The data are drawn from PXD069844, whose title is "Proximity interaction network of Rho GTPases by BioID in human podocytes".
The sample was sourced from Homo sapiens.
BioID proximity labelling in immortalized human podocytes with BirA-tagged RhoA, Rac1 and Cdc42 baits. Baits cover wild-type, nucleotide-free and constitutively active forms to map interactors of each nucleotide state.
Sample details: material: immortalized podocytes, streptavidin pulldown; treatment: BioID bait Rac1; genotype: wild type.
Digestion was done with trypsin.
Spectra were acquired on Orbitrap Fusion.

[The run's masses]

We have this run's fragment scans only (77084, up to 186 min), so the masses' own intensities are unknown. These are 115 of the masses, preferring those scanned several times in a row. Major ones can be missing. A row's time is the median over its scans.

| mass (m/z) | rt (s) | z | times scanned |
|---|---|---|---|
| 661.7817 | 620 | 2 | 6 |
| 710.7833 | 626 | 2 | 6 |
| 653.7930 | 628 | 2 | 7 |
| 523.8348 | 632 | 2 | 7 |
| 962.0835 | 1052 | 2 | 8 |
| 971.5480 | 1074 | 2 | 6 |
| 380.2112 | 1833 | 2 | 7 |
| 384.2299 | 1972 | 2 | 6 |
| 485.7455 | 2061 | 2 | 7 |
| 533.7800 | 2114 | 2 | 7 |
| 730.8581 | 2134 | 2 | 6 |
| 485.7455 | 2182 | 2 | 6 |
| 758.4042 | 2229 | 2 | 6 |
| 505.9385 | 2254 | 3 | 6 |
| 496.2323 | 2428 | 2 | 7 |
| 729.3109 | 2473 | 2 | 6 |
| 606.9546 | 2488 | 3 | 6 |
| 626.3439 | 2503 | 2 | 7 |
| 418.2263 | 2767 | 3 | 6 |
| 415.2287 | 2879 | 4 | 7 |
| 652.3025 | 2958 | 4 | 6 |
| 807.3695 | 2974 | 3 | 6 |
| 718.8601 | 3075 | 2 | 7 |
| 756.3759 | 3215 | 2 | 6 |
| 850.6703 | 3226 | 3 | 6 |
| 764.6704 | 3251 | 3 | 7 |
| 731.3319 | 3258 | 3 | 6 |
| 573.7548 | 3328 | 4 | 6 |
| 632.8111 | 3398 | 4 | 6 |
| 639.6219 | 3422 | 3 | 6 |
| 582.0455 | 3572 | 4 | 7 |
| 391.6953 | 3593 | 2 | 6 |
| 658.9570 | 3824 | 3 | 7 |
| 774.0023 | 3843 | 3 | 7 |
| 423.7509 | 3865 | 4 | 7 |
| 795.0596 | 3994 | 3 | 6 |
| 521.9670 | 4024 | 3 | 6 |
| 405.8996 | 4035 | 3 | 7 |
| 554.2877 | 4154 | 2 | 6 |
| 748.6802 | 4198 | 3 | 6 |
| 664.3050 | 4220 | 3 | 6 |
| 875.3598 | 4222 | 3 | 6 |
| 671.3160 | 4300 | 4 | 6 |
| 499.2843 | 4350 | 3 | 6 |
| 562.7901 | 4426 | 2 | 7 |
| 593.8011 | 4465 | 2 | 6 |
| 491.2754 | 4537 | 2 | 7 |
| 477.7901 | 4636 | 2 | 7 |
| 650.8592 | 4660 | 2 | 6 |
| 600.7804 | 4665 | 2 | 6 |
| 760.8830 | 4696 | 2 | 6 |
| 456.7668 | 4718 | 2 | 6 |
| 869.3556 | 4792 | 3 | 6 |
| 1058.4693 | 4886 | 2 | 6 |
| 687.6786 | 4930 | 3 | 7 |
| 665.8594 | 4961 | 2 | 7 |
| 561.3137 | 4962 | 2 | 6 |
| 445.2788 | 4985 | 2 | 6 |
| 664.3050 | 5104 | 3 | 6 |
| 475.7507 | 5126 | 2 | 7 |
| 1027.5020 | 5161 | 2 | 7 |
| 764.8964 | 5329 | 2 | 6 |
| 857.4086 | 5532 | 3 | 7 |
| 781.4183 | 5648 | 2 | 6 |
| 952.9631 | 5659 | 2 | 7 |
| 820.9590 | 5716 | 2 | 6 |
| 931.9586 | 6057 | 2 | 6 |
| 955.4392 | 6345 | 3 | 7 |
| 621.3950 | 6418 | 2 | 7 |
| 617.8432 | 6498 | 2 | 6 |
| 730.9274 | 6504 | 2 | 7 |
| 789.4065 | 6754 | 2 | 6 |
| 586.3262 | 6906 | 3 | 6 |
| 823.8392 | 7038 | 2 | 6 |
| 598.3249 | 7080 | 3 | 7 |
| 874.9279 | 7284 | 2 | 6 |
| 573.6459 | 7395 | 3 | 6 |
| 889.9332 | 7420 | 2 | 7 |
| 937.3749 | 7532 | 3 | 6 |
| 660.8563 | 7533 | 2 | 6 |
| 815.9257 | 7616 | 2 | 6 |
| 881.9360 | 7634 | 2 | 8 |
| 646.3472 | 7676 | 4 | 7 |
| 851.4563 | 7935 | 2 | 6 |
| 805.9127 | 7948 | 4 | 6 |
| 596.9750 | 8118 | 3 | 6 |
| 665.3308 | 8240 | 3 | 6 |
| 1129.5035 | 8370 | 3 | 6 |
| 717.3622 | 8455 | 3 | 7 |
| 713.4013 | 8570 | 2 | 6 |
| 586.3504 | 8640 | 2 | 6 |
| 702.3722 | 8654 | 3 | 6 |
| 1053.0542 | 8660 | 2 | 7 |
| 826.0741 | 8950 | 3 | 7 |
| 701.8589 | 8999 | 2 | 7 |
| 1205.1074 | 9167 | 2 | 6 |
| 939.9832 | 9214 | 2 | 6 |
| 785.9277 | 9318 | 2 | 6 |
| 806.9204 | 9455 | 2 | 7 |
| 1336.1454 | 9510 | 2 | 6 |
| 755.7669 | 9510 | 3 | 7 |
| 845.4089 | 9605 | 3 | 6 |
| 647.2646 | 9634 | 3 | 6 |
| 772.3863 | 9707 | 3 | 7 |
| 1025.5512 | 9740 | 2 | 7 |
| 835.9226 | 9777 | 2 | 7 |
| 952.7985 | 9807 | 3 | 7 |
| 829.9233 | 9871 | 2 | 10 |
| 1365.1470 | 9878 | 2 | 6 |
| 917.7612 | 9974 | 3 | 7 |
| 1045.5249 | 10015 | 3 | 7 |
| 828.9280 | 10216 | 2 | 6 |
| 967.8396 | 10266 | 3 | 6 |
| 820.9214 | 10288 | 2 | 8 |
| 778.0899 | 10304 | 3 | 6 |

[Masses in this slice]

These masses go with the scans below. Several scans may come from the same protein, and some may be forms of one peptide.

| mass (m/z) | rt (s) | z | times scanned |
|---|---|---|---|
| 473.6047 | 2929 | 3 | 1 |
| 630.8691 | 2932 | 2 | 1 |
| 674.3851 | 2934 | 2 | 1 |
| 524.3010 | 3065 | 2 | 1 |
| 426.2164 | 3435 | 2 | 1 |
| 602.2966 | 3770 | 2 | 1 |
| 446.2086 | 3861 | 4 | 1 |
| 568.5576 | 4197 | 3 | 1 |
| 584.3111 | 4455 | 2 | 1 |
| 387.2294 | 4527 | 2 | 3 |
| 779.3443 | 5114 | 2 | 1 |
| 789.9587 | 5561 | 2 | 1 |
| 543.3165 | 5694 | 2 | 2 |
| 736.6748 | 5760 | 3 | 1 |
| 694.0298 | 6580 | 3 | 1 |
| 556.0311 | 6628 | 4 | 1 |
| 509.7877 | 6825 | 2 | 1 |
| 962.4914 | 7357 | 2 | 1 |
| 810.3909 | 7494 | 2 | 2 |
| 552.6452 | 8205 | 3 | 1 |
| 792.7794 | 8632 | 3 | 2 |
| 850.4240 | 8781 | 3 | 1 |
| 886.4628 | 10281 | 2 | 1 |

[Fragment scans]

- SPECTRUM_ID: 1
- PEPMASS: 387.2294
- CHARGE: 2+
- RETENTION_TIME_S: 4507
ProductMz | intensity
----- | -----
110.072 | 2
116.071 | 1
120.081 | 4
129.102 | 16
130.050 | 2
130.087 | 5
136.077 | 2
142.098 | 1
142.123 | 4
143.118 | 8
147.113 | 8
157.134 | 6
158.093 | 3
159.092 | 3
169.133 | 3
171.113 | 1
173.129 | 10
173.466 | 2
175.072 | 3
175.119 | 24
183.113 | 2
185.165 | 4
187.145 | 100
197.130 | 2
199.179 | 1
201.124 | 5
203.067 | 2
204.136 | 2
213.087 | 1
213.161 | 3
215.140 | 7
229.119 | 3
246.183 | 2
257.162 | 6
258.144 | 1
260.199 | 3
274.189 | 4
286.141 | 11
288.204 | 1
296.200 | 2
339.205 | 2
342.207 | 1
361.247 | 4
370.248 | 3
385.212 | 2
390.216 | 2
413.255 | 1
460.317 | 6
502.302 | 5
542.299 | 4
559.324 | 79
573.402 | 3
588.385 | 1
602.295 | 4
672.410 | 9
What each peak is:
y1+ +R: 175.119
y2+ +V: 274.189
y4+ +DL: 502.302
y5+ +G: 559.324
y6+ +L: 672.410
b2+ +TL: 215.140
y1-NH3+: 158.093
y2-NH3+: 257.162
y3-NH3+: 370.248
y5-NH3+: 542.299
b2-H2O+: 197.130
a2+: 187.145
internal-LG-CO: 143.118
internal-LG: 171.113
internal-LV-CO: 185.165
internal-DL-CO: 201.124
internal-LV: 213.161
internal-DL: 229.119
internal-LGD: 286.141
internal-GDLV: 385.212
Proposed sequence: TLGDLVR [fair, 80%]; other [speculative, 20%]

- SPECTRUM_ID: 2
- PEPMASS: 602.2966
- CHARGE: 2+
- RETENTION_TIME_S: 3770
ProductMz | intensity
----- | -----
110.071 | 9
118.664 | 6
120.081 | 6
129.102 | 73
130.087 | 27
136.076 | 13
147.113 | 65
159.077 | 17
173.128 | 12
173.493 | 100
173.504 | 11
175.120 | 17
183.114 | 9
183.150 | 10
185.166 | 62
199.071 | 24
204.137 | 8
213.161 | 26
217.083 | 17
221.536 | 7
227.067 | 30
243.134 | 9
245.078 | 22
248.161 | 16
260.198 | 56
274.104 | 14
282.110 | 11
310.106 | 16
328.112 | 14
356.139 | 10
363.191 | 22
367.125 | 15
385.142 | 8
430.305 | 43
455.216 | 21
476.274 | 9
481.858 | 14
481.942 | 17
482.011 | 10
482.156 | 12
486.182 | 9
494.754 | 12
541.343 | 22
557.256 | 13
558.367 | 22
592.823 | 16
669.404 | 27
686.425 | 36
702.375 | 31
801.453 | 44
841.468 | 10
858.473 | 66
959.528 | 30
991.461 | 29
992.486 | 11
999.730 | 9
What each peak is:
y1+ +K: 147.113
y2+ +L: 260.198
y4+ +GL: 430.305
y5+ +Q: 558.367
y6+ +Q: 686.425
y7+ +D: 801.453
y8+ +G: 858.473
y9+ +T: 959.528
b2+ +ED: 245.078
y1-H2O+: 129.102
y1-NH3+: 130.087
y5-NH3+: 541.343
y6-NH3+: 669.404
b2-H2O+: 227.067
b4-H2O+: 385.142
a2+: 217.083
internal-TG: 159.077
internal-DTG: 274.104
Proposed sequence: EDTGDQQGLLK [firm, 99%]

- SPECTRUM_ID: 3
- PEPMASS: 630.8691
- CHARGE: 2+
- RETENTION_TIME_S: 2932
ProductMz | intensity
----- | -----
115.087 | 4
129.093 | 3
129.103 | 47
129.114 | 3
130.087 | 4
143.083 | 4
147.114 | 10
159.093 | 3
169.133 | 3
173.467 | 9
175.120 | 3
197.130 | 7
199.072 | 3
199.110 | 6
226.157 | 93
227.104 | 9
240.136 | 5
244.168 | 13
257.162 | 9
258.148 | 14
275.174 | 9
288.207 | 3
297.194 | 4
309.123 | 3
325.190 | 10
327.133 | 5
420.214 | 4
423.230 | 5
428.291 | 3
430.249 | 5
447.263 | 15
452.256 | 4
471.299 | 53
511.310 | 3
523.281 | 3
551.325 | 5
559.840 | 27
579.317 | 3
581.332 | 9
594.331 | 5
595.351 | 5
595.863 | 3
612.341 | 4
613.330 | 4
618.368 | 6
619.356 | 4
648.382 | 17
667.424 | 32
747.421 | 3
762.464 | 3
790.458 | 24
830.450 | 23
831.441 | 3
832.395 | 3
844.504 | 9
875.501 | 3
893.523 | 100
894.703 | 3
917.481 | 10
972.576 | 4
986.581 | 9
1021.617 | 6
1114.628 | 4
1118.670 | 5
What each peak is:
y1+ +K: 147.114
y2+ +Q: 275.174
y4+ +PV: 471.299
y6+ +PV: 667.424
y8+ +PE: 893.523
y8++: 447.263
y9+ +K: 1021.617
y9++: 511.310
y10+ +P: 1118.670
y10++: 559.840
y11++ +A: 595.351
b2+ +AA: 143.083
b3+ +P: 240.136
b6+ +KPE: 594.331
b8+ +PV: 790.458
b10+ +PV: 986.581
b11+ +Q: 1114.628
y1-H2O+: 129.103
y1-NH3+: 130.087
y2-H2O+: 257.162
y2-NH3+: 258.148
y8-H2O+: 875.501
y10-NH3++: 551.325
a2+: 115.087
a8+: 762.464
internal-PV: 197.130
internal-PE-CO: 199.110
internal-PK: 226.157
internal-PE: 227.104
internal-APK: 297.194
internal-PVQ: 325.190
internal-PEPV: 423.230
internal-PKPE: 452.256
internal-PEPVPV: 619.356
internal-PKPEPV: 648.382
Proposed sequence: AAPKPEPVPVQK [firm, 99%]

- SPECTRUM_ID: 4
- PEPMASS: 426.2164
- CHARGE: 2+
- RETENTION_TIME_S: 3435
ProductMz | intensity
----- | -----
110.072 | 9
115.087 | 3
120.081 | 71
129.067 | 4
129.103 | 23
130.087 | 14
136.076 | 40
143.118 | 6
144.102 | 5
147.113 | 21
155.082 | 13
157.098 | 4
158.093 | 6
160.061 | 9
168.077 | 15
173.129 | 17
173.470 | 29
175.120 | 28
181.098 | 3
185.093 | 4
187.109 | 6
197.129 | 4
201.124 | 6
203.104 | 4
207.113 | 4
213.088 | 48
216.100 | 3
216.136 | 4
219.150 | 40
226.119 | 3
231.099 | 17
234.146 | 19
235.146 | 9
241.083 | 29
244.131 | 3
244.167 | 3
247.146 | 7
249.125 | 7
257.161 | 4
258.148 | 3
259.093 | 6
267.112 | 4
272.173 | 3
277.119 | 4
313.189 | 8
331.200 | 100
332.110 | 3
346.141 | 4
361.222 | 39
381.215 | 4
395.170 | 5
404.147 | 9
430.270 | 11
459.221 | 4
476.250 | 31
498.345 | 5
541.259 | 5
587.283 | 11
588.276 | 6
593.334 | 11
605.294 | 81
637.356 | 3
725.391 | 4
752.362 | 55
What each peak is:
y1+ +R: 175.120
y3+ +SV: 361.222
y4+ +D: 476.250
y5+ +E: 605.294
y6+ +F: 752.362
b2+ +VF: 247.146
y1-NH3+: 158.093
y2-NH3+: 257.161
y4-NH3+: 459.221
y5-H2O+: 587.283
a2+: 219.150
internal-EDS: 332.110
imm(F): 120.081
Proposed sequence: VFEDSVR [firm, 99%]

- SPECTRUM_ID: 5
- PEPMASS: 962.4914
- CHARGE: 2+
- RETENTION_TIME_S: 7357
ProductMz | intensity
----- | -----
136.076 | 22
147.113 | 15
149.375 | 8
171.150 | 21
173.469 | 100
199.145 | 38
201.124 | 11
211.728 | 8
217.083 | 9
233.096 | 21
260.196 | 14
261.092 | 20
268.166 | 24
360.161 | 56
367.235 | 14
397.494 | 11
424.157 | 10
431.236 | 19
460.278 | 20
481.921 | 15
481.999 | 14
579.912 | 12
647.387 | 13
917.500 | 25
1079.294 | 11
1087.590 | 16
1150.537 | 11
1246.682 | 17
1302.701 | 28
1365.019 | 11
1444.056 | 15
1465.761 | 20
What each peak is:
y1+ +K: 147.113
y2+ +L: 260.196
y4+ +AE: 460.278
y8+: 917.500
y10+ +GI: 1087.590
y13+ +GGT: 1302.701
y14+ +Y: 1465.761
b2+ +VV: 199.145
b3+ +C[Carboxymethyl]: 360.161
a2+: 171.150
internal-IS: 201.124
internal-SE: 217.083
internal-VC[Carboxymethyl]-CO: 233.096
internal-VC[Carboxymethyl]: 261.092
internal-C[Carboxymethyl]VY: 424.157
imm(Y): 136.076
Proposed sequence: VVC[Carboxymethyl]VYGGTGISEQIAELK [firm, 99%]

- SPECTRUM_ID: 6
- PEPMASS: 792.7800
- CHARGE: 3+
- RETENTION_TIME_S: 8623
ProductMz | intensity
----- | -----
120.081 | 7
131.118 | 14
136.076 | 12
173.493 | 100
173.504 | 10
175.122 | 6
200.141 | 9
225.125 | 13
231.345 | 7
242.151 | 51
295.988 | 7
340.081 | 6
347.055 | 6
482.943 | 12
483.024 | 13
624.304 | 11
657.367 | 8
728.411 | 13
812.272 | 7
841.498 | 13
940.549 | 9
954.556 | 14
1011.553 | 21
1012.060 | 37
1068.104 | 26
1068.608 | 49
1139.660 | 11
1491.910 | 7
What each peak is: nothing assigned
Proposed sequence: unidentified

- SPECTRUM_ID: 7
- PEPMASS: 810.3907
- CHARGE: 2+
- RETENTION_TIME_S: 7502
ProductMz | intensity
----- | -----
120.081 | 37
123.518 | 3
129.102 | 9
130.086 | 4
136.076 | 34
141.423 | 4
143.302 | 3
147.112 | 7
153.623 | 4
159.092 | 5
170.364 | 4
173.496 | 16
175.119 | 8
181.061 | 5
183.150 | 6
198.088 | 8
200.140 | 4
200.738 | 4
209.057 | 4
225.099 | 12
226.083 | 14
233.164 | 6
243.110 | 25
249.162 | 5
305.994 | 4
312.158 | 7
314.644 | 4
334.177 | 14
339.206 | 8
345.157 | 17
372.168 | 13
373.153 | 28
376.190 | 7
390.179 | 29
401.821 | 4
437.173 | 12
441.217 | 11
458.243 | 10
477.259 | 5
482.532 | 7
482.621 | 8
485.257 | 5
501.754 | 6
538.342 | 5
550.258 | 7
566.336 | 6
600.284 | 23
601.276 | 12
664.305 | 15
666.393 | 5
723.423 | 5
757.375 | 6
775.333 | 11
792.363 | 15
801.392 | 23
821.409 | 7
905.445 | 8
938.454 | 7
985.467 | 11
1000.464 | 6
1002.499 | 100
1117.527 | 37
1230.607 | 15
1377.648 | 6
What each peak is:
y1+ +K: 147.112
y3+ +C[Carboxymethyl]E: 437.173
y4+ +L: 550.258
y5+ +N: 664.305
y6+ +Q: 792.363
y7+ +L: 905.445
y8+ +P: 1002.499
y8++: 501.754
y9+ +D: 1117.527
y10+ +I: 1230.607
b2+ +QN: 243.110
b3+ +F: 390.179
y1-H2O+: 129.102
y1-NH3+: 130.086
y6-NH3+: 775.333
y8-NH3+: 985.467
b2-H2O+: 225.099
b2-NH3+: 226.083
b3-H2O+: 372.168
b3-NH3+: 373.153
b4-H2O+: 485.257
b5-H2O+: 600.284
p-H2O++: 801.392
internal-PLQ: 339.206
internal-FID: 376.190
internal-PLQNL: 566.336
imm(F): 120.081
Proposed sequence: QNFIDPLQNLC[Carboxymethyl]EK [firm, 99%]

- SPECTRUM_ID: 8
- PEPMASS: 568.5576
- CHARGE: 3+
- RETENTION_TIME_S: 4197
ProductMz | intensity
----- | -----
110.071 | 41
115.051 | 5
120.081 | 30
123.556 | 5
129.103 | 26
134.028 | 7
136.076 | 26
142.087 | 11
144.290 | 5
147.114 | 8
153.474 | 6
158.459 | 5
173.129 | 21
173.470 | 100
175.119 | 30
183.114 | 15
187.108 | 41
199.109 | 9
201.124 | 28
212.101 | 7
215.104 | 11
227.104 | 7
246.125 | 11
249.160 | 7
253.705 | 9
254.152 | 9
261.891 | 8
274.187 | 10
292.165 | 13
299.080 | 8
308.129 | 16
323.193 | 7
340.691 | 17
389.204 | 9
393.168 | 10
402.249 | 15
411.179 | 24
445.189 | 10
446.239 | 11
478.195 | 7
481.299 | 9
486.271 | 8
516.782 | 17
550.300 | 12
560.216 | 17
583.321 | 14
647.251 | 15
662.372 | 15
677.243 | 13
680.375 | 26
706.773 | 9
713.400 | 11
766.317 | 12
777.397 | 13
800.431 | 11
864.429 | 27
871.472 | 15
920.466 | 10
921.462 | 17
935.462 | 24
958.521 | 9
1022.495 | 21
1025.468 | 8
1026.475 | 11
What each peak is:
y1+ +K: 147.114
y2+ +C[Carboxymethyl]: 308.129
y3+ +H: 445.189
y5+ +C[Carboxymethyl]A: 677.243
y10++: 647.251
b3+ +SWH: 411.179
b6+ +PEE: 766.317
y1-H2O+: 129.103
y11-H2O++: 706.773
b3-H2O+: 393.168
a2+: 246.125
imm(H): 110.071
imm(F): 120.081
Proposed sequence: SWHPEEFNC[Carboxymethyl]AHC[Carboxymethyl]K [firm, 99%]

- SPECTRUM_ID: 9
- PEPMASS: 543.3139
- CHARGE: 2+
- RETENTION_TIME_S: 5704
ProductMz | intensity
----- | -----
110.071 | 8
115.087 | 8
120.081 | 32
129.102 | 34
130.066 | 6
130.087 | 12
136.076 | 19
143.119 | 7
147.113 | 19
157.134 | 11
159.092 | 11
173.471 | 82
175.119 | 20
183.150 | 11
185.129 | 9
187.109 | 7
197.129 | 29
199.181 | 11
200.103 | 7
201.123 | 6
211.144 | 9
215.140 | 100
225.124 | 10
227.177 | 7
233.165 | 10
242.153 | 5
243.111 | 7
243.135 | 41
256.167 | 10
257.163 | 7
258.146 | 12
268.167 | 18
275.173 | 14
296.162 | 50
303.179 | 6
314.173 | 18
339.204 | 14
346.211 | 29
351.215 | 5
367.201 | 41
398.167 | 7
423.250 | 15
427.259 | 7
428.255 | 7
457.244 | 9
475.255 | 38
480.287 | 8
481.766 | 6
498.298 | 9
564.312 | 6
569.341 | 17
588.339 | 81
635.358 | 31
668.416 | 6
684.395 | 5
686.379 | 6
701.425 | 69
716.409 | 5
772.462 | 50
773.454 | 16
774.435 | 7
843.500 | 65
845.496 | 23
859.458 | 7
What each peak is:
y1+ +K: 147.113
y2+ +Q: 275.173
y3+ +A: 346.211
y4+ +E: 475.255
y5+ +L: 588.339
y6+ +L: 701.425
y6++: 351.215
y7+ +A: 772.462
y8+ +A: 843.500
b2+ +EL: 243.135
b3+ +A: 314.173
b5+ +AL: 498.298
y1-H2O+: 129.102
y1-NH3+: 130.087
y2-H2O+: 257.163
y2-NH3+: 258.146
y4-H2O+: 457.244
y6-NH3+: 684.395
b2-H2O+: 225.124
b3-H2O+: 296.162
b4-H2O+: 367.201
b5-H2O+: 480.287
a2+: 215.140
internal-LA-CO: 157.134
internal-LA: 185.129
internal-LL-CO: 199.181
internal-AQ: 200.103
internal-LL: 227.177
internal-LAA: 256.167
internal-ALLE: 427.259
Proposed sequence: ELAALLEAQK [firm, 99%]

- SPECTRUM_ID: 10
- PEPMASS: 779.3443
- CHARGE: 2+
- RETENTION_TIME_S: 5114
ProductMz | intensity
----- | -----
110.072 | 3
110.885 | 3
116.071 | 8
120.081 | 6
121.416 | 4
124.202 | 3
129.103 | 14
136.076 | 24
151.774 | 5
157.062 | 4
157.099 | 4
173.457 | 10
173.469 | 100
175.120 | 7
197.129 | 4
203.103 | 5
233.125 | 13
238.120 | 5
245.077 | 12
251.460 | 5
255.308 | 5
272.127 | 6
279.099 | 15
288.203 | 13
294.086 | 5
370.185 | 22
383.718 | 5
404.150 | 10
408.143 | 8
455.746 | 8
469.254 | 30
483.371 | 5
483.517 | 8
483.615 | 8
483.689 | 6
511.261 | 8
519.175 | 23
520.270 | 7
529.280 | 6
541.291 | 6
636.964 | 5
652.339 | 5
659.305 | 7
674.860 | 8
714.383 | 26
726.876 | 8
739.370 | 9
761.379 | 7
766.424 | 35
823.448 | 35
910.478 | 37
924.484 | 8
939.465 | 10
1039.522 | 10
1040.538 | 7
What each peak is: nothing assigned
Proposed sequence: not identified

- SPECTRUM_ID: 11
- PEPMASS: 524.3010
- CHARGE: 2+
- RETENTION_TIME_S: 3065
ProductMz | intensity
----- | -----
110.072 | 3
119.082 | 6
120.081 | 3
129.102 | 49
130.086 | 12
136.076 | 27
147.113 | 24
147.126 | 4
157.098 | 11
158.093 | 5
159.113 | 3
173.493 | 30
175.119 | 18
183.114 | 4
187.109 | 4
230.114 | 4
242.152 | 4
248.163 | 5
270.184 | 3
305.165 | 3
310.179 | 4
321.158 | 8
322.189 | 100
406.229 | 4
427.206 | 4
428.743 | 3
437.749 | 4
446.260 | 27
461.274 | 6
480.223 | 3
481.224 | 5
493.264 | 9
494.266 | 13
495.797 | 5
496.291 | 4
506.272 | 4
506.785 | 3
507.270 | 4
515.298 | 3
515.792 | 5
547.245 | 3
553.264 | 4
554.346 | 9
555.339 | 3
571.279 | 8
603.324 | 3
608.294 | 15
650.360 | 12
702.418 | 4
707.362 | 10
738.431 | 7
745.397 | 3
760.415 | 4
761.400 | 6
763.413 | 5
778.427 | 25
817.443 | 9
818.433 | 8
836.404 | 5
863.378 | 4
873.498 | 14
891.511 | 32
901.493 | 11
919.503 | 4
What each peak is:
y1+ +K: 147.113
y2+ +Y: 310.179
y4+ +PS: 494.266
y5+ +R: 650.360
y6+ +Q: 778.427
y7+ +L: 891.511
y7++: 446.260
y8++ +V: 495.797
b2+ +GV: 157.098
b3+ +L: 270.184
b5+ +QR: 554.346
b7+ +PS: 738.431
b8+ +Y: 901.493
y1-NH3+: 130.086
y6-H2O+: 760.415
y6-NH3+: 761.400
y7-H2O+: 873.498
y7-NH3++: 437.749
a2+: 129.102
p-H2O++: 515.298
p-NH3++: 515.792
internal-LQ: 242.152
imm(Y): 136.076
Proposed sequence: GVLQRPSYK [firm, 99%]

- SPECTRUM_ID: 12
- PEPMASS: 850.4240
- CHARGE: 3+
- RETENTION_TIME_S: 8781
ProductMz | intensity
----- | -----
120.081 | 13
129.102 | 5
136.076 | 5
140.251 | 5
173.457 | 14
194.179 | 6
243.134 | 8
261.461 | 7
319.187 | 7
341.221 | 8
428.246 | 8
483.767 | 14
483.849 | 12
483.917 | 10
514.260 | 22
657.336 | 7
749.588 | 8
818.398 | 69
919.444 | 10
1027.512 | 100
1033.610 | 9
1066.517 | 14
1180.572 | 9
What each peak is:
y9+: 1027.512
y9++: 514.260
b3+ +VLQ: 341.221
b8+: 919.444
b9+ +F: 1066.517
y1-H2O+: 129.102
internal-LE: 243.134
imm(F): 120.081
Proposed sequence: VLQQFAAC[Carboxymethyl]FLETLPAQEEQTPK [tentative, 60%]; other [tentative, 40%]

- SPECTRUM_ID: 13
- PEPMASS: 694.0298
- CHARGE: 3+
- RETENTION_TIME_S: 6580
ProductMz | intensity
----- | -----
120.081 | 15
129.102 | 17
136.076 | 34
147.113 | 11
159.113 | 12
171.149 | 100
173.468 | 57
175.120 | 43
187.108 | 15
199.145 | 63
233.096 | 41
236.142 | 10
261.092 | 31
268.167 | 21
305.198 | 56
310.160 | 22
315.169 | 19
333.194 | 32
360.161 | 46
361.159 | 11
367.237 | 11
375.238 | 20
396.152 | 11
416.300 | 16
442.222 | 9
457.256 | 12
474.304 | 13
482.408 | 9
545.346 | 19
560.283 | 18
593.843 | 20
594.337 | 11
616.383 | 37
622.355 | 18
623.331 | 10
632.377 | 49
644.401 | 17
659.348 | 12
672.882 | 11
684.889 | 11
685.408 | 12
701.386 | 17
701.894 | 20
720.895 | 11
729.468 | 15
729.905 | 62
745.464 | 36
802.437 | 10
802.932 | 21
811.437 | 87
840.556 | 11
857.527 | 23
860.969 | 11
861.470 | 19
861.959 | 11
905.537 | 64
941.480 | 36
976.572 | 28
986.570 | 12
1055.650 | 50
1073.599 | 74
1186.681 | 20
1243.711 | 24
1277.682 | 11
Relative to scan 5, the neutral mass is about 156.10 Da heavier. The peaks in common include scan 5's b2+ and b3+. Shifted by that mass: that scan's y2+ to 416.300 (y3+ here), y4+ to 616.383 (y5+ here), y8+ to 1073.599 (y9+ here), y10+ to 1243.711 (y11+ here).
What each peak is:
y1+ +R: 175.120
y3+ +LK: 416.300
y4+ +E: 545.346
y5+ +A: 616.383
y6+ +I: 729.468
y7+ +Q: 857.527
y8+ +E: 986.570
y9+ +S: 1073.599
y10+ +I: 1186.681
y10++: 593.843
y11+ +G: 1243.711
y11++: 622.355
y12++ +T: 672.882
y13++ +G: 701.386
y14++ +G: 729.905
y15++ +Y: 811.437
y16++ +V: 860.969
y17++ +C[Carboxymethyl]: 941.480
b2+ +VV: 199.145
b3+ +C[Carboxymethyl]: 360.161
y14-H2O++: 720.895
y15-H2O++: 802.437
y15-NH3++: 802.932
a2+: 171.149
internal-VC[Carboxymethyl]-CO: 233.096
internal-VC[Carboxymethyl]: 261.092
imm(Y): 136.076
y13++ isotope: 701.894
y16++ isotope: 861.470
Proposed sequence: VVC[Carboxymethyl]VYGGTGISEQIAELKR [firm, 99%]

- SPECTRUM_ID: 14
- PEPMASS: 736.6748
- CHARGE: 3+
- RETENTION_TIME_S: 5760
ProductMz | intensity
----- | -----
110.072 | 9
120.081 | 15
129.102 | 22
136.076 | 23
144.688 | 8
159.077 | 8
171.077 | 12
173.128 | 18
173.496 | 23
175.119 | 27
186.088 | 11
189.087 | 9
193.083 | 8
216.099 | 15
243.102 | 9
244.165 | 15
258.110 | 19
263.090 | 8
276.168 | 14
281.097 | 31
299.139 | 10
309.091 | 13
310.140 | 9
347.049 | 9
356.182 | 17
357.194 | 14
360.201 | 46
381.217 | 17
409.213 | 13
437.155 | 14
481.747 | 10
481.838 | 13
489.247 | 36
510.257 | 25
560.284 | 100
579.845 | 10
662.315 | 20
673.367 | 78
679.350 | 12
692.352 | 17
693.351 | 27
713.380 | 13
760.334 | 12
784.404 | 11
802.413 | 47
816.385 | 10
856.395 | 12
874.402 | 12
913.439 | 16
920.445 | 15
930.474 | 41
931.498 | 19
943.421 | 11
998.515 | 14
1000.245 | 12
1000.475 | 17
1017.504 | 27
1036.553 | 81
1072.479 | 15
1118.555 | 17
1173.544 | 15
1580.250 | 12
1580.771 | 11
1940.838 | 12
What each peak is:
y1+ +R: 175.119
y3+ +GQ: 360.201
y4+ +E: 489.247
y5+ +A: 560.284
y6+ +L: 673.367
y7+ +E: 802.413
y8+ +Q: 930.474
y9+ +S: 1017.504
y10+ +T: 1118.555
b7+: 713.380
b8+ +C[Carboxymethyl]: 874.402
y7-H2O+: 784.404
y8-NH3+: 913.439
y9-NH3+: 1000.475
b3-NH3+: 310.140
b4-NH3+: 409.213
b5-NH3+: 510.257
b8-H2O+: 856.395
b9-H2O+: 943.421
b10-H2O+: 1072.479
internal-TS-H2O: 171.077
internal-GQ: 186.088
internal-TS: 189.087
internal-SQ: 216.099
internal-QE: 258.110
Proposed sequence: QPTVTSVC[Carboxymethyl]SETSQELAEGQR [firm, 99%]

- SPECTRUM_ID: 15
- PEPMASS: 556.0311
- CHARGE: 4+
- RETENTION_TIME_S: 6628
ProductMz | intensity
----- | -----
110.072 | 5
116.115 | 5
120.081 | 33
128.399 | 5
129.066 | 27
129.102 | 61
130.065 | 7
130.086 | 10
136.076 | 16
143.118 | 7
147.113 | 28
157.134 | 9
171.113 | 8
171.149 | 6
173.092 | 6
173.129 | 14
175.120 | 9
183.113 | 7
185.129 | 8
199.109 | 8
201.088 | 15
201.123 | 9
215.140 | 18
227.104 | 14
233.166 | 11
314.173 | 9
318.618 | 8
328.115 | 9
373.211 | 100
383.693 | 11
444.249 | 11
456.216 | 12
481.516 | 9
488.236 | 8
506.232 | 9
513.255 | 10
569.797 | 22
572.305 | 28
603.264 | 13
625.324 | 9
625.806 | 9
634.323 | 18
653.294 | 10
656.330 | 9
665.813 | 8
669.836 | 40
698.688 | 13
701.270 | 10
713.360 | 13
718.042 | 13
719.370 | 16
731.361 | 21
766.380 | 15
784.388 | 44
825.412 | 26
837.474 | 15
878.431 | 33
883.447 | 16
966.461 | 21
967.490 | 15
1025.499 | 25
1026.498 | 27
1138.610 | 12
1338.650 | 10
What each peak is:
y1+ +K: 147.113
y3+ +PE: 373.211
y4+ +D: 488.236
y5+ +D: 603.264
y6+ +K: 731.361
y7+ +F: 878.431
y8+ +F: 1025.499
y8++: 513.255
y9++ +L: 569.797
y10++ +E: 634.323
y11+ +A: 1338.650
y11++: 669.836
y12++ +V: 719.370
y14++ +PD: 825.412
b2+ +AG: 129.066
b6+: 572.305
b8+ +PD: 784.388
b9+ +V: 883.447
y1-H2O+: 129.102
y1-NH3+: 130.086
y6-H2O+: 713.360
y10-NH3++: 625.806
b8-H2O+: 766.380
b8-H2O++: 383.693
internal-VA-CO: 143.118
internal-VA: 171.113
internal-AE-CO: 173.092
internal-SL-CO: 173.129
internal-SL-H2O: 183.113
internal-PE-CO: 199.109
internal-AE: 201.088
internal-SL: 201.123
internal-PE: 227.104
internal-AEL: 314.173
internal-DPD: 328.115
internal-SLKD: 444.249
internal-PDVAEL: 625.324
imm(F): 120.081
y8+ isotope: 1026.498
Proposed sequence: AGSLKDPDVAELFFKDDPEK [firm, 99%]

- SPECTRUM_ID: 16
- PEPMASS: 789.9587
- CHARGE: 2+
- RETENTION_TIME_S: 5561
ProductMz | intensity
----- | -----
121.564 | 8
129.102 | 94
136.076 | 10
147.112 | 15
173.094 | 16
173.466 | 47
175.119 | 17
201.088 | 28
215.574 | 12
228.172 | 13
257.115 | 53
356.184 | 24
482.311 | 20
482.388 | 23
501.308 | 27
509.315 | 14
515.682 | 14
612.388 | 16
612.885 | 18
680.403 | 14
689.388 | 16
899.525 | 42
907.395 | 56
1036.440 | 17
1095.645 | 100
What each peak is:
y1+ +K: 147.112
y5+: 501.308
y7+ +TS: 689.388
y9+ +PI: 899.525
y11+ +PV: 1095.645
b2+ +[Formyl]-EV: 257.115
b3+ +V: 356.184
b6+ +KPV: 680.403
y1-H2O+: 129.102
internal-VK: 228.172
Proposed sequence: [Formyl]-EVVKPVPITSPAVSK [good, 85%]; other [speculative, 15%]

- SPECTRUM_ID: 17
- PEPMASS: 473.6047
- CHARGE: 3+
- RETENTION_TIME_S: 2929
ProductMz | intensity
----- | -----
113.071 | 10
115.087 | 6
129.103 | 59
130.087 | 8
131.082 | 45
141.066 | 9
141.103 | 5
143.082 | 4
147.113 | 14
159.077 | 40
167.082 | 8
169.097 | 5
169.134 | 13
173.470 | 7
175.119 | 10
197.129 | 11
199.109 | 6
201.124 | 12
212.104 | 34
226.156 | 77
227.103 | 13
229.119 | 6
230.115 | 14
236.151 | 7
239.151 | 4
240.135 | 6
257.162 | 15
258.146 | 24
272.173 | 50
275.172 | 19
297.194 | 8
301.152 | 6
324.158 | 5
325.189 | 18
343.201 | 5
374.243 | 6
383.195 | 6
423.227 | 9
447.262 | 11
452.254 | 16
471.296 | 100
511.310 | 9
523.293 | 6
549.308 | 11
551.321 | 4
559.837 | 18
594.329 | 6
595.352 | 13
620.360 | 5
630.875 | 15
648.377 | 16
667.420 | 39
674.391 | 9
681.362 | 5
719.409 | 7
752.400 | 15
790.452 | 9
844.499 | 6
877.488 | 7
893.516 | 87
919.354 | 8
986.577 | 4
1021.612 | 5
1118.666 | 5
Compared with scan 3, the neutral mass is about 158.07 Da heavier. Recurring here: that scan's y6+, y8+, y8++, y9+, y9++, y10+, y10++ and y11++. Shifted by that mass: scan 3's b2+ to 301.152 (b4+ here), b6+ to 752.400 (b8+ here).
What each peak is:
y1+ +K: 147.113
y2+ +Q: 275.172
y3+ +V: 374.243
y4+ +P: 471.296
y4++: 236.151
y6+ +PV: 667.420
y8+ +PE: 893.516
y8++: 447.262
y9+ +K: 1021.612
y9++: 511.310
y10+ +P: 1118.666
y10++: 559.837
y11++ +A: 595.352
y12++ +A: 630.875
y13++ +S: 674.391
b2+ +AS: 159.077
b3+ +A: 230.115
b4+ +A: 301.152
b8+: 752.400
b11++ +PVP: 523.293
y1-H2O+: 129.103
y1-NH3+: 130.087
y2-H2O+: 257.162
y2-NH3+: 258.146
y10-NH3++: 551.321
b2-H2O+: 141.066
b3-H2O+: 212.104
a2+: 131.082
internal-AA-CO: 115.087
internal-AP-CO: 141.103
internal-AA: 143.082
internal-AP: 169.097
internal-PV-CO: 169.134
internal-PV: 197.129
internal-PE-CO: 199.109
internal-PK: 226.156
internal-PE: 227.103
internal-AAP: 240.135
internal-APK: 297.194
internal-PEP: 324.158
internal-PVQ: 325.189
internal-PEPV: 423.227
internal-PKPE: 452.254
internal-PKPEP: 549.308
internal-PKPEPV: 648.377
Proposed sequence: ASAAPKPEPVPVQK [firm, 99%]

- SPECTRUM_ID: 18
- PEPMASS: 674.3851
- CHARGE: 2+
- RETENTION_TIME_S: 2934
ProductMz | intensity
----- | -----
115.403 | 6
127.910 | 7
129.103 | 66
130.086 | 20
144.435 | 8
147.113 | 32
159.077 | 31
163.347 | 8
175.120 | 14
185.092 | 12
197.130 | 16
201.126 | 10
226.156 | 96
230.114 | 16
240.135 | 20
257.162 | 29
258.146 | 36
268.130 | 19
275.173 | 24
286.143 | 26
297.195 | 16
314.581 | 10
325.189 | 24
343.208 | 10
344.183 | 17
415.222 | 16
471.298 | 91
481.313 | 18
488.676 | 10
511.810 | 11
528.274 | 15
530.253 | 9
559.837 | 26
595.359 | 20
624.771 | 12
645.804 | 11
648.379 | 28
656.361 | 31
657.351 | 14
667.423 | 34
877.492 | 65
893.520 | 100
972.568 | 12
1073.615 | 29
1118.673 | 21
Against scan 17, this peptide measures about 71.04 Da lighter. Shared peaks include scan 17's y1+, y2+, y4+, y6+, y8+, y10+, y10++ and y11++. Moved by the same mass: scan 17's b3+ to 159.077 (b2+ here), b4+ to 230.114 (b3+ here).
What each peak is:
y1+ +K: 147.113
y2+ +Q: 275.173
y4+ +PV: 471.298
y6+ +PV: 667.423
y8+ +PE: 893.520
y10+ +PK: 1118.673
y10++: 559.837
y11++ +A: 595.359
b2+ +SA: 159.077
b3+ +A: 230.114
b9+: 877.492
b11+ +PV: 1073.615
y1-H2O+: 129.103
y1-NH3+: 130.086
y2-H2O+: 257.162
y2-NH3+: 258.146
internal-PV: 197.130
internal-PK: 226.156
internal-AAP: 240.135
internal-APK: 297.195
internal-PVQ: 325.189
internal-PKPEPV: 648.379
Proposed sequence: SAAPKPEPVPVQK [firm, 99%]

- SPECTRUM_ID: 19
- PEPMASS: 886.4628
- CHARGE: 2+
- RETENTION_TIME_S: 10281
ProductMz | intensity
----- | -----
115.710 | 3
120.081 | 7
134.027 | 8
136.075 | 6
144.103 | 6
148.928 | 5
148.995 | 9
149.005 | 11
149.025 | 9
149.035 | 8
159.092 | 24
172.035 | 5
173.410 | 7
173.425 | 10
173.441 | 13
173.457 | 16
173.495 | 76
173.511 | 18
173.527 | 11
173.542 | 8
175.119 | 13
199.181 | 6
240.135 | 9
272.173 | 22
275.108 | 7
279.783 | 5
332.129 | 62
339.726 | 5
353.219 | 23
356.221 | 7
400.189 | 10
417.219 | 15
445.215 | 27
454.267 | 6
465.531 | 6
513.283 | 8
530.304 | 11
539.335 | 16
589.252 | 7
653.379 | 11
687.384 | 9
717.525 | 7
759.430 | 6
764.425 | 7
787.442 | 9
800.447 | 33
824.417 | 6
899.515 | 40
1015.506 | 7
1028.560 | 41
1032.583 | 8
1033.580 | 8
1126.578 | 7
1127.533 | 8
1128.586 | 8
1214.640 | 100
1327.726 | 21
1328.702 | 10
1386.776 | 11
What each peak is:
y1+ +R: 175.119
y2+ +P: 272.173
y5+ +GPL: 539.335
y6+ +N: 653.379
y7+ +F: 800.447
y8+ +V: 899.515
y9+ +E: 1028.560
y10+ +W: 1214.640
y11+ +I: 1327.726
b3+ +LGC[Carboxymethyl]: 332.129
b4+ +L: 445.215
a4+: 417.219
internal-C[Carboxymethyl]L: 275.108
imm(F): 120.081
imm(W): 159.092
Proposed sequence: LGC[Carboxymethyl]LIWEVFNGPLPR [firm, 99%]

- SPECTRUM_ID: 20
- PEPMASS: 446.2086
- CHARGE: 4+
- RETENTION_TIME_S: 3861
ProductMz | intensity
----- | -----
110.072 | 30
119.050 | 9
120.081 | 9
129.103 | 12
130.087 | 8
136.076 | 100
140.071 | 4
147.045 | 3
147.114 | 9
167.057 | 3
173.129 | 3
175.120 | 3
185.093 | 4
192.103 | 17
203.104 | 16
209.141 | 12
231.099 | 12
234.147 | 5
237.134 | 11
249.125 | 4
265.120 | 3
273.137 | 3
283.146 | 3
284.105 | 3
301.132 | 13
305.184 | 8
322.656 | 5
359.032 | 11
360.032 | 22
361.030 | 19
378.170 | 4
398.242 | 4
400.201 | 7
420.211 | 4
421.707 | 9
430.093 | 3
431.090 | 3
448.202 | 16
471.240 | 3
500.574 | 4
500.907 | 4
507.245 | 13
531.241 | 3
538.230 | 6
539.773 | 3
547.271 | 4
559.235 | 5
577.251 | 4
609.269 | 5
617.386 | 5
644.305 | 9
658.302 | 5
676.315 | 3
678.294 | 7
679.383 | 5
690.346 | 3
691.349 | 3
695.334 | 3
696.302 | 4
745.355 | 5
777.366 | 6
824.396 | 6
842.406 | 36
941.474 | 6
What each peak is:
y1+ +K: 147.114
y2+ +S: 234.147
y3+ +A: 305.184
y4+ +D: 420.211
y5+ +S: 507.245
y6+ +H: 644.305
y6++: 322.656
y7+ +T: 745.355
y7+++: 249.125
y8+ +P: 842.406
y8++: 421.707
y9+ +V: 941.474
y9++: 471.240
y10++ +H: 539.773
b2+ +YT: 265.120
y1-H2O+: 129.103
y1-NH3+: 130.087
y8-H2O+: 824.396
internal-TE-CO: 203.104
internal-TE: 231.099
internal-YH-CO: 273.137
internal-YH: 301.132
internal-TEF: 378.170
internal-YHV: 400.201
internal-FYH: 448.202
internal-PTHSD: 538.230
internal-FYHV: 547.271
internal-PTHSDA: 609.269
imm(H): 110.072
imm(F): 120.081
imm(Y): 136.076
Proposed sequence: YTEFYHVPTHSDASK [firm, 99%]

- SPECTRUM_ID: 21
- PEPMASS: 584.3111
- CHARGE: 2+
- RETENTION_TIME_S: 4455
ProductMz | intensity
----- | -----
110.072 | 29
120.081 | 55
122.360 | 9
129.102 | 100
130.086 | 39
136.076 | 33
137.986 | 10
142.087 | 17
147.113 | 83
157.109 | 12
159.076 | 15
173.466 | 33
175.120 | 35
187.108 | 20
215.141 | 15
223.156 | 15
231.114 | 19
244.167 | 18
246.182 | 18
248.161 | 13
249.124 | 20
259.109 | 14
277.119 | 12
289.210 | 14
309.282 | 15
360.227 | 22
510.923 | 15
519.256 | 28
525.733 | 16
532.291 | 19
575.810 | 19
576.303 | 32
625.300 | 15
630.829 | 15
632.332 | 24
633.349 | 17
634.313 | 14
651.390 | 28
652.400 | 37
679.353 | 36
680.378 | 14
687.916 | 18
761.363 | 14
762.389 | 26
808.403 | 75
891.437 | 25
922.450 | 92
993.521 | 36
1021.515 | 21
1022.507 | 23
What each peak is:
y1+ +K: 147.113
y2+ +V: 246.182
y3+ +N: 360.227
b4+: 532.291
b5+ +F: 679.353
b6+ +E: 808.403
b7+ +N: 922.450
b8+ +V: 1021.515
y1-H2O+: 129.102
y1-NH3+: 130.086
y8-H2O+: 993.521
imm(F): 120.081
Proposed sequence: REFVFENVK [firm, 99%]

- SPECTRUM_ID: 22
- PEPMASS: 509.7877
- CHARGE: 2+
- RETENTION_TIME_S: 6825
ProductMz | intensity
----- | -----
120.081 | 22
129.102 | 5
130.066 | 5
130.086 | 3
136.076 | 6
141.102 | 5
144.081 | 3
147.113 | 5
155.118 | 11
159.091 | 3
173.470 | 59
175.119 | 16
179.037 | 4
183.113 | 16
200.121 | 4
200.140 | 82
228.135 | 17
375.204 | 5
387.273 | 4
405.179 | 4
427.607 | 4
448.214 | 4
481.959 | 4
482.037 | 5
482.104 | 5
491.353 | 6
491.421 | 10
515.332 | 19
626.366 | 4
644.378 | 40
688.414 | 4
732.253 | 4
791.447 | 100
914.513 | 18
What each peak is:
y1+ +R: 175.119
y3+ +LV: 387.273
y4+ +Q: 515.332
y5+ +E: 644.378
y6+ +F: 791.447
b2+ +NL: 228.135
b3+ +F: 375.204
y5-H2O+: 626.366
a2+: 200.140
internal-FEQ: 405.179
imm(F): 120.081
Proposed sequence: NLFEQLVR [firm, 99%]

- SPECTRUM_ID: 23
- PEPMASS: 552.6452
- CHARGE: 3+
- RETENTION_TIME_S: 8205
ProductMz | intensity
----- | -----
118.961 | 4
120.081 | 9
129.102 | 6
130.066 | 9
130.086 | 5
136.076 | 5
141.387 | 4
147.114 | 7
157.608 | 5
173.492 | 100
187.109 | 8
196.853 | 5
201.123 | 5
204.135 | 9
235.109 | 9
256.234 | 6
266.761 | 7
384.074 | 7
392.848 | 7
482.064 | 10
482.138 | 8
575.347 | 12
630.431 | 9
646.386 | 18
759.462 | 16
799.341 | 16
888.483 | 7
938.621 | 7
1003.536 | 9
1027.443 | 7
What each peak is:
y1+ +K: 147.114
y4+ +EK[Carboxymethyl]L: 575.347
y5+ +A: 646.386
y6+ +L: 759.462
y8+ +DE: 1003.536
y1-H2O+: 129.102
y1-NH3+: 130.086
Proposed sequence: QAVQILDELAEK[Carboxymethyl]LK [tentative, 40%]; other [tentative, 60%]

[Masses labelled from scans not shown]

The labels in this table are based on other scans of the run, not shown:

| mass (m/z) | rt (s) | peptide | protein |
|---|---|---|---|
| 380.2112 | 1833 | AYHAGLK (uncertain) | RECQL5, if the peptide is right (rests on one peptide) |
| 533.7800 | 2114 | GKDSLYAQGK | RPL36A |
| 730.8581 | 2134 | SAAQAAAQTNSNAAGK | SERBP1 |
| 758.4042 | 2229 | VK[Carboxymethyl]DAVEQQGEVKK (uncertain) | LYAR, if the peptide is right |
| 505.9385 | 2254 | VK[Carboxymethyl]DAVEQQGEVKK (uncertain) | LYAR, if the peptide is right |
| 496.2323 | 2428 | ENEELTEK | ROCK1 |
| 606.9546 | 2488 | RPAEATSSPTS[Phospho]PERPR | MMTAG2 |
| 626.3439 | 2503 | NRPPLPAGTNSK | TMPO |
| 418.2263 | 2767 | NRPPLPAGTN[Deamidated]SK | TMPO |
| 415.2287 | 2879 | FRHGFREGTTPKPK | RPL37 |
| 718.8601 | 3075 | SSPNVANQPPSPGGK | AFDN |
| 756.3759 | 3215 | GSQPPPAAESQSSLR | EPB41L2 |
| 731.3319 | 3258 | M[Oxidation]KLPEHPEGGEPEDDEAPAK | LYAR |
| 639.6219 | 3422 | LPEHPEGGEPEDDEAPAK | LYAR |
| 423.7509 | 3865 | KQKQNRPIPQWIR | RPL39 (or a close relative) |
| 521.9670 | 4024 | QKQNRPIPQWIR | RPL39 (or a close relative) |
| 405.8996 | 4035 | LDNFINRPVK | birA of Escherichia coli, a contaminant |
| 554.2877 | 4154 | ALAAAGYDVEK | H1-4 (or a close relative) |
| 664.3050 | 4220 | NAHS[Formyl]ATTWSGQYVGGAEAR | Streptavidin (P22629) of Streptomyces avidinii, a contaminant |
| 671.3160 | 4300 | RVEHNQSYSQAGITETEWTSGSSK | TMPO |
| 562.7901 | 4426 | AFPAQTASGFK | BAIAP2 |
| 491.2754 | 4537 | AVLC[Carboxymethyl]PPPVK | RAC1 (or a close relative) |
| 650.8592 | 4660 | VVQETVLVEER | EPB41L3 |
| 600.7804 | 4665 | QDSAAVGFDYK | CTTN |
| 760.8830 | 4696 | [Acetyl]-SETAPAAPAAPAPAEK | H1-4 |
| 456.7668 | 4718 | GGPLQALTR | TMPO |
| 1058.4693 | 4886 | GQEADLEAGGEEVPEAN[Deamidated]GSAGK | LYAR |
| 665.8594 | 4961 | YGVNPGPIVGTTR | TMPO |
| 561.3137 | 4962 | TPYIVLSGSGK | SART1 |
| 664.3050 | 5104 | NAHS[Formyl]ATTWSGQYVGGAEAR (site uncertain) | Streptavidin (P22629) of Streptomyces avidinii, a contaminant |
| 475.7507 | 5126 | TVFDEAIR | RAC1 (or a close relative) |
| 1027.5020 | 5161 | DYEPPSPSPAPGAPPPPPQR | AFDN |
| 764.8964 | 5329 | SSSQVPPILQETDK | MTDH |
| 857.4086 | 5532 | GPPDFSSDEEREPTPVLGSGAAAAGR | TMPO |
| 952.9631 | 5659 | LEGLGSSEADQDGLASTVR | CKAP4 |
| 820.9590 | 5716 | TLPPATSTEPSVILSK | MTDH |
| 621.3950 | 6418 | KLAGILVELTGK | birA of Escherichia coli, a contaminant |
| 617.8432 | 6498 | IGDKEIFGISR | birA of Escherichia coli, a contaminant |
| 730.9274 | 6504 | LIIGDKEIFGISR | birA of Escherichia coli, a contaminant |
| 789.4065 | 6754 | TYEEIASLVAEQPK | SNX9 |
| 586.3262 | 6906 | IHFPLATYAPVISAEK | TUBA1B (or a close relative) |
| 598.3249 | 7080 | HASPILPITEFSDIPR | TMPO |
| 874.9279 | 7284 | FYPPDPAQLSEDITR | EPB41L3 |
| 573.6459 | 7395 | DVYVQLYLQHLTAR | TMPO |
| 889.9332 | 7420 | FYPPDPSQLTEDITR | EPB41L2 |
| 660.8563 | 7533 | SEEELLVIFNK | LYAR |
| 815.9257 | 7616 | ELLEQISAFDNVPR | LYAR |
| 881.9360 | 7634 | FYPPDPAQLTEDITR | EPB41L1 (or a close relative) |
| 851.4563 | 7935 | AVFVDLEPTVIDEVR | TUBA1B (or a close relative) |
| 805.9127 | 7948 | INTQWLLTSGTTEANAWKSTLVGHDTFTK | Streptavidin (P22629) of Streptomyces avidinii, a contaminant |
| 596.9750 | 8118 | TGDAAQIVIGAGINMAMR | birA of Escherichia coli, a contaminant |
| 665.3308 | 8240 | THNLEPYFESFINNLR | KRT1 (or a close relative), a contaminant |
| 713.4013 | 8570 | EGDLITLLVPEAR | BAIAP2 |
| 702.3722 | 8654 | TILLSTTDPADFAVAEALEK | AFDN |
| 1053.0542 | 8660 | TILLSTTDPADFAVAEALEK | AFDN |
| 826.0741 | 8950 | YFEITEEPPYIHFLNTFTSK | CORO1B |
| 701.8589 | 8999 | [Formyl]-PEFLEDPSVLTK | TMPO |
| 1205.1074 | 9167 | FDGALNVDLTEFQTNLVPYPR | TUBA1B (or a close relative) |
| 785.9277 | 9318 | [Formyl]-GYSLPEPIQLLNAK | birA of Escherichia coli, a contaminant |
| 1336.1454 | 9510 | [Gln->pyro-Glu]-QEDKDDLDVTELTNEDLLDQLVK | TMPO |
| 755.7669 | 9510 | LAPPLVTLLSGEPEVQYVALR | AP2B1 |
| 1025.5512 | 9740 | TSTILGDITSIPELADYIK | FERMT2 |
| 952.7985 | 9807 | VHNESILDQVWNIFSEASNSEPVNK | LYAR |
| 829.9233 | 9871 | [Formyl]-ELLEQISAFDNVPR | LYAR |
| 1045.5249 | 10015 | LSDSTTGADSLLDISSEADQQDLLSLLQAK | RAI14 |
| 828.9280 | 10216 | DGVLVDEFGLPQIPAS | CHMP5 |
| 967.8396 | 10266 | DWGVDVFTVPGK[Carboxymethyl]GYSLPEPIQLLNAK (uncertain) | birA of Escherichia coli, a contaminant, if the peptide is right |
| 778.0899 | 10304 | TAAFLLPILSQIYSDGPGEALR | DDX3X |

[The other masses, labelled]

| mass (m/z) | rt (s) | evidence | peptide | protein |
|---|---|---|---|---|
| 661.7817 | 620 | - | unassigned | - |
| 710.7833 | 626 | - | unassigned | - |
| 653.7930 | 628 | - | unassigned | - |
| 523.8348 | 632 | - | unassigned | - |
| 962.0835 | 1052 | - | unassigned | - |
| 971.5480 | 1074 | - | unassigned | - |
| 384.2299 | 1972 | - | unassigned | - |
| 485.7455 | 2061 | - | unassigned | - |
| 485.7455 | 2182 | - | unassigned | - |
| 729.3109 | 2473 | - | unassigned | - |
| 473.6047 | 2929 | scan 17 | ASAAPKPEPVPVQK | PDLIM5 |
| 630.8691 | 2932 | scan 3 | AAPKPEPVPVQK | PDLIM5 |
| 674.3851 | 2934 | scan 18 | SAAPKPEPVPVQK | PDLIM5 |
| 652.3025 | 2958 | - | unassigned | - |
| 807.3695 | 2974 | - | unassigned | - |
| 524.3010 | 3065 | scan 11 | GVLQRPSYK | DVL3 |
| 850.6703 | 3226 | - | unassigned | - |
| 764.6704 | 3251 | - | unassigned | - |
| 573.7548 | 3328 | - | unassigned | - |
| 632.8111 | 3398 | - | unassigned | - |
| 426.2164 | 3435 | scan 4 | VFEDSVR | OCRL |
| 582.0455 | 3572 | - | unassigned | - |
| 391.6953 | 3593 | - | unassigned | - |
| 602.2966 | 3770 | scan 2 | EDTGDQQGLLK | CHAF1A |
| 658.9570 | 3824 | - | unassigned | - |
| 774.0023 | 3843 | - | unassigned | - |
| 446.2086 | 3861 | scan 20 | YTEFYHVPTHSDASK | PDLIM5 |
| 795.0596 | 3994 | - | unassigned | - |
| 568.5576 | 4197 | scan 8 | SWHPEEFNC[Carboxymethyl]AHC[Carboxymethyl]K | PDLIM5 |
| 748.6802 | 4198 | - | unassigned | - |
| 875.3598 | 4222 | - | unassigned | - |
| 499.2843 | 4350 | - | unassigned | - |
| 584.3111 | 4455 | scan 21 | REFVFENVK | OCRL |
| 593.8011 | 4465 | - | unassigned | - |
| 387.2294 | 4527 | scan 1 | TLGDLVR (uncertain) | GCN1, if the peptide is right |
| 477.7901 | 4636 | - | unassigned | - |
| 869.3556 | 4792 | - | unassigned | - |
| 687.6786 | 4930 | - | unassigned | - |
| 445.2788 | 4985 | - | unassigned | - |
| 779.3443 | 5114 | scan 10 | unassigned | - |
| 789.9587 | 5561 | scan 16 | [Formyl]-EVVKPVPITSPAVSK | PDLIM5 |
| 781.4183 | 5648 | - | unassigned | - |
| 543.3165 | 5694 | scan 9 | ELAALLEAQK | TAOK2 |
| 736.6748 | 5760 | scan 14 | QPTVTSVC[Carboxymethyl]SETSQELAEGQR | PDLIM5 |
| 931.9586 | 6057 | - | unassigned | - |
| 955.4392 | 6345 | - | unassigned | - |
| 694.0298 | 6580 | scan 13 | VVC[Carboxymethyl]VYGGTGISEQIAELKR | DDX46 |
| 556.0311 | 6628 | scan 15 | AGSLKDPDVAELFFKDDPEK | TAOK2 |
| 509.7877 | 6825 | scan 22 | NLFEQLVR | RACGAP1 |
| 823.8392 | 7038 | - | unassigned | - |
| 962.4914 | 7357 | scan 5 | VVC[Carboxymethyl]VYGGTGISEQIAELK | DDX46 |
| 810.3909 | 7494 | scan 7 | QNFIDPLQNLC[Carboxymethyl]EK | SH3GL1 |
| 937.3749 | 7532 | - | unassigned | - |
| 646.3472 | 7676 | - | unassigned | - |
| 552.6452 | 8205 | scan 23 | QAVQILDELAEK[Carboxymethyl]LK (only a guess) | SH3GL1, if the peptide is right |
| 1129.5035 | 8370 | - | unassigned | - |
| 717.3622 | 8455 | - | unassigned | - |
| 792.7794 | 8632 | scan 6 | unassigned | - |
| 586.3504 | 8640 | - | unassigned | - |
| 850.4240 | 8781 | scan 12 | VLQQFAAC[Carboxymethyl]FLETLPAQEEQTPK (uncertain) | CHAF1A, if the peptide is right |
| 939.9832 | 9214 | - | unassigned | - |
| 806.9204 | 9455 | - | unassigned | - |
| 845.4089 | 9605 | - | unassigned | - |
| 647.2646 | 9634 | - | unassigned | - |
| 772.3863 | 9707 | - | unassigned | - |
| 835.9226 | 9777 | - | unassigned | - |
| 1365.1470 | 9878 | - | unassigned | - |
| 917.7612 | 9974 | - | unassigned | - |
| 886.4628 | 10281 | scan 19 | LGC[Carboxymethyl]LIWEVFNGPLPR | SCYL1 |
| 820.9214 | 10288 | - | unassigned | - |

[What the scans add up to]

- Scans 3, 8, 14, 16, 17, 18 and 20: 7 peptides of PDZ and LIM domain protein 5 (PDLIM5, Q96HC4). These scans cover residues 84-97, 102-116, 206-225, 247-261 and 438-450 of its 596 residues.
- Scans 4 and 21: 2 peptides of Inositol polyphosphate 5-phosphatase OCRL (OCRL, Q01968). These scans cover residues 546-552 and 570-578 of its 901 residues.
- Scans 5 and 13: 2 peptides of Probable ATP-dependent RNA helicase DDX46 (DDX46, Q7L014). These scans cover residues 476-494 of its 1031 residues.
- Scans 9 and 15: 2 peptides of Serine/threonine-protein kinase TAO2 (TAOK2, Q9UL54). These scans cover residues 7-26 and 575-584 of its 1235 residues.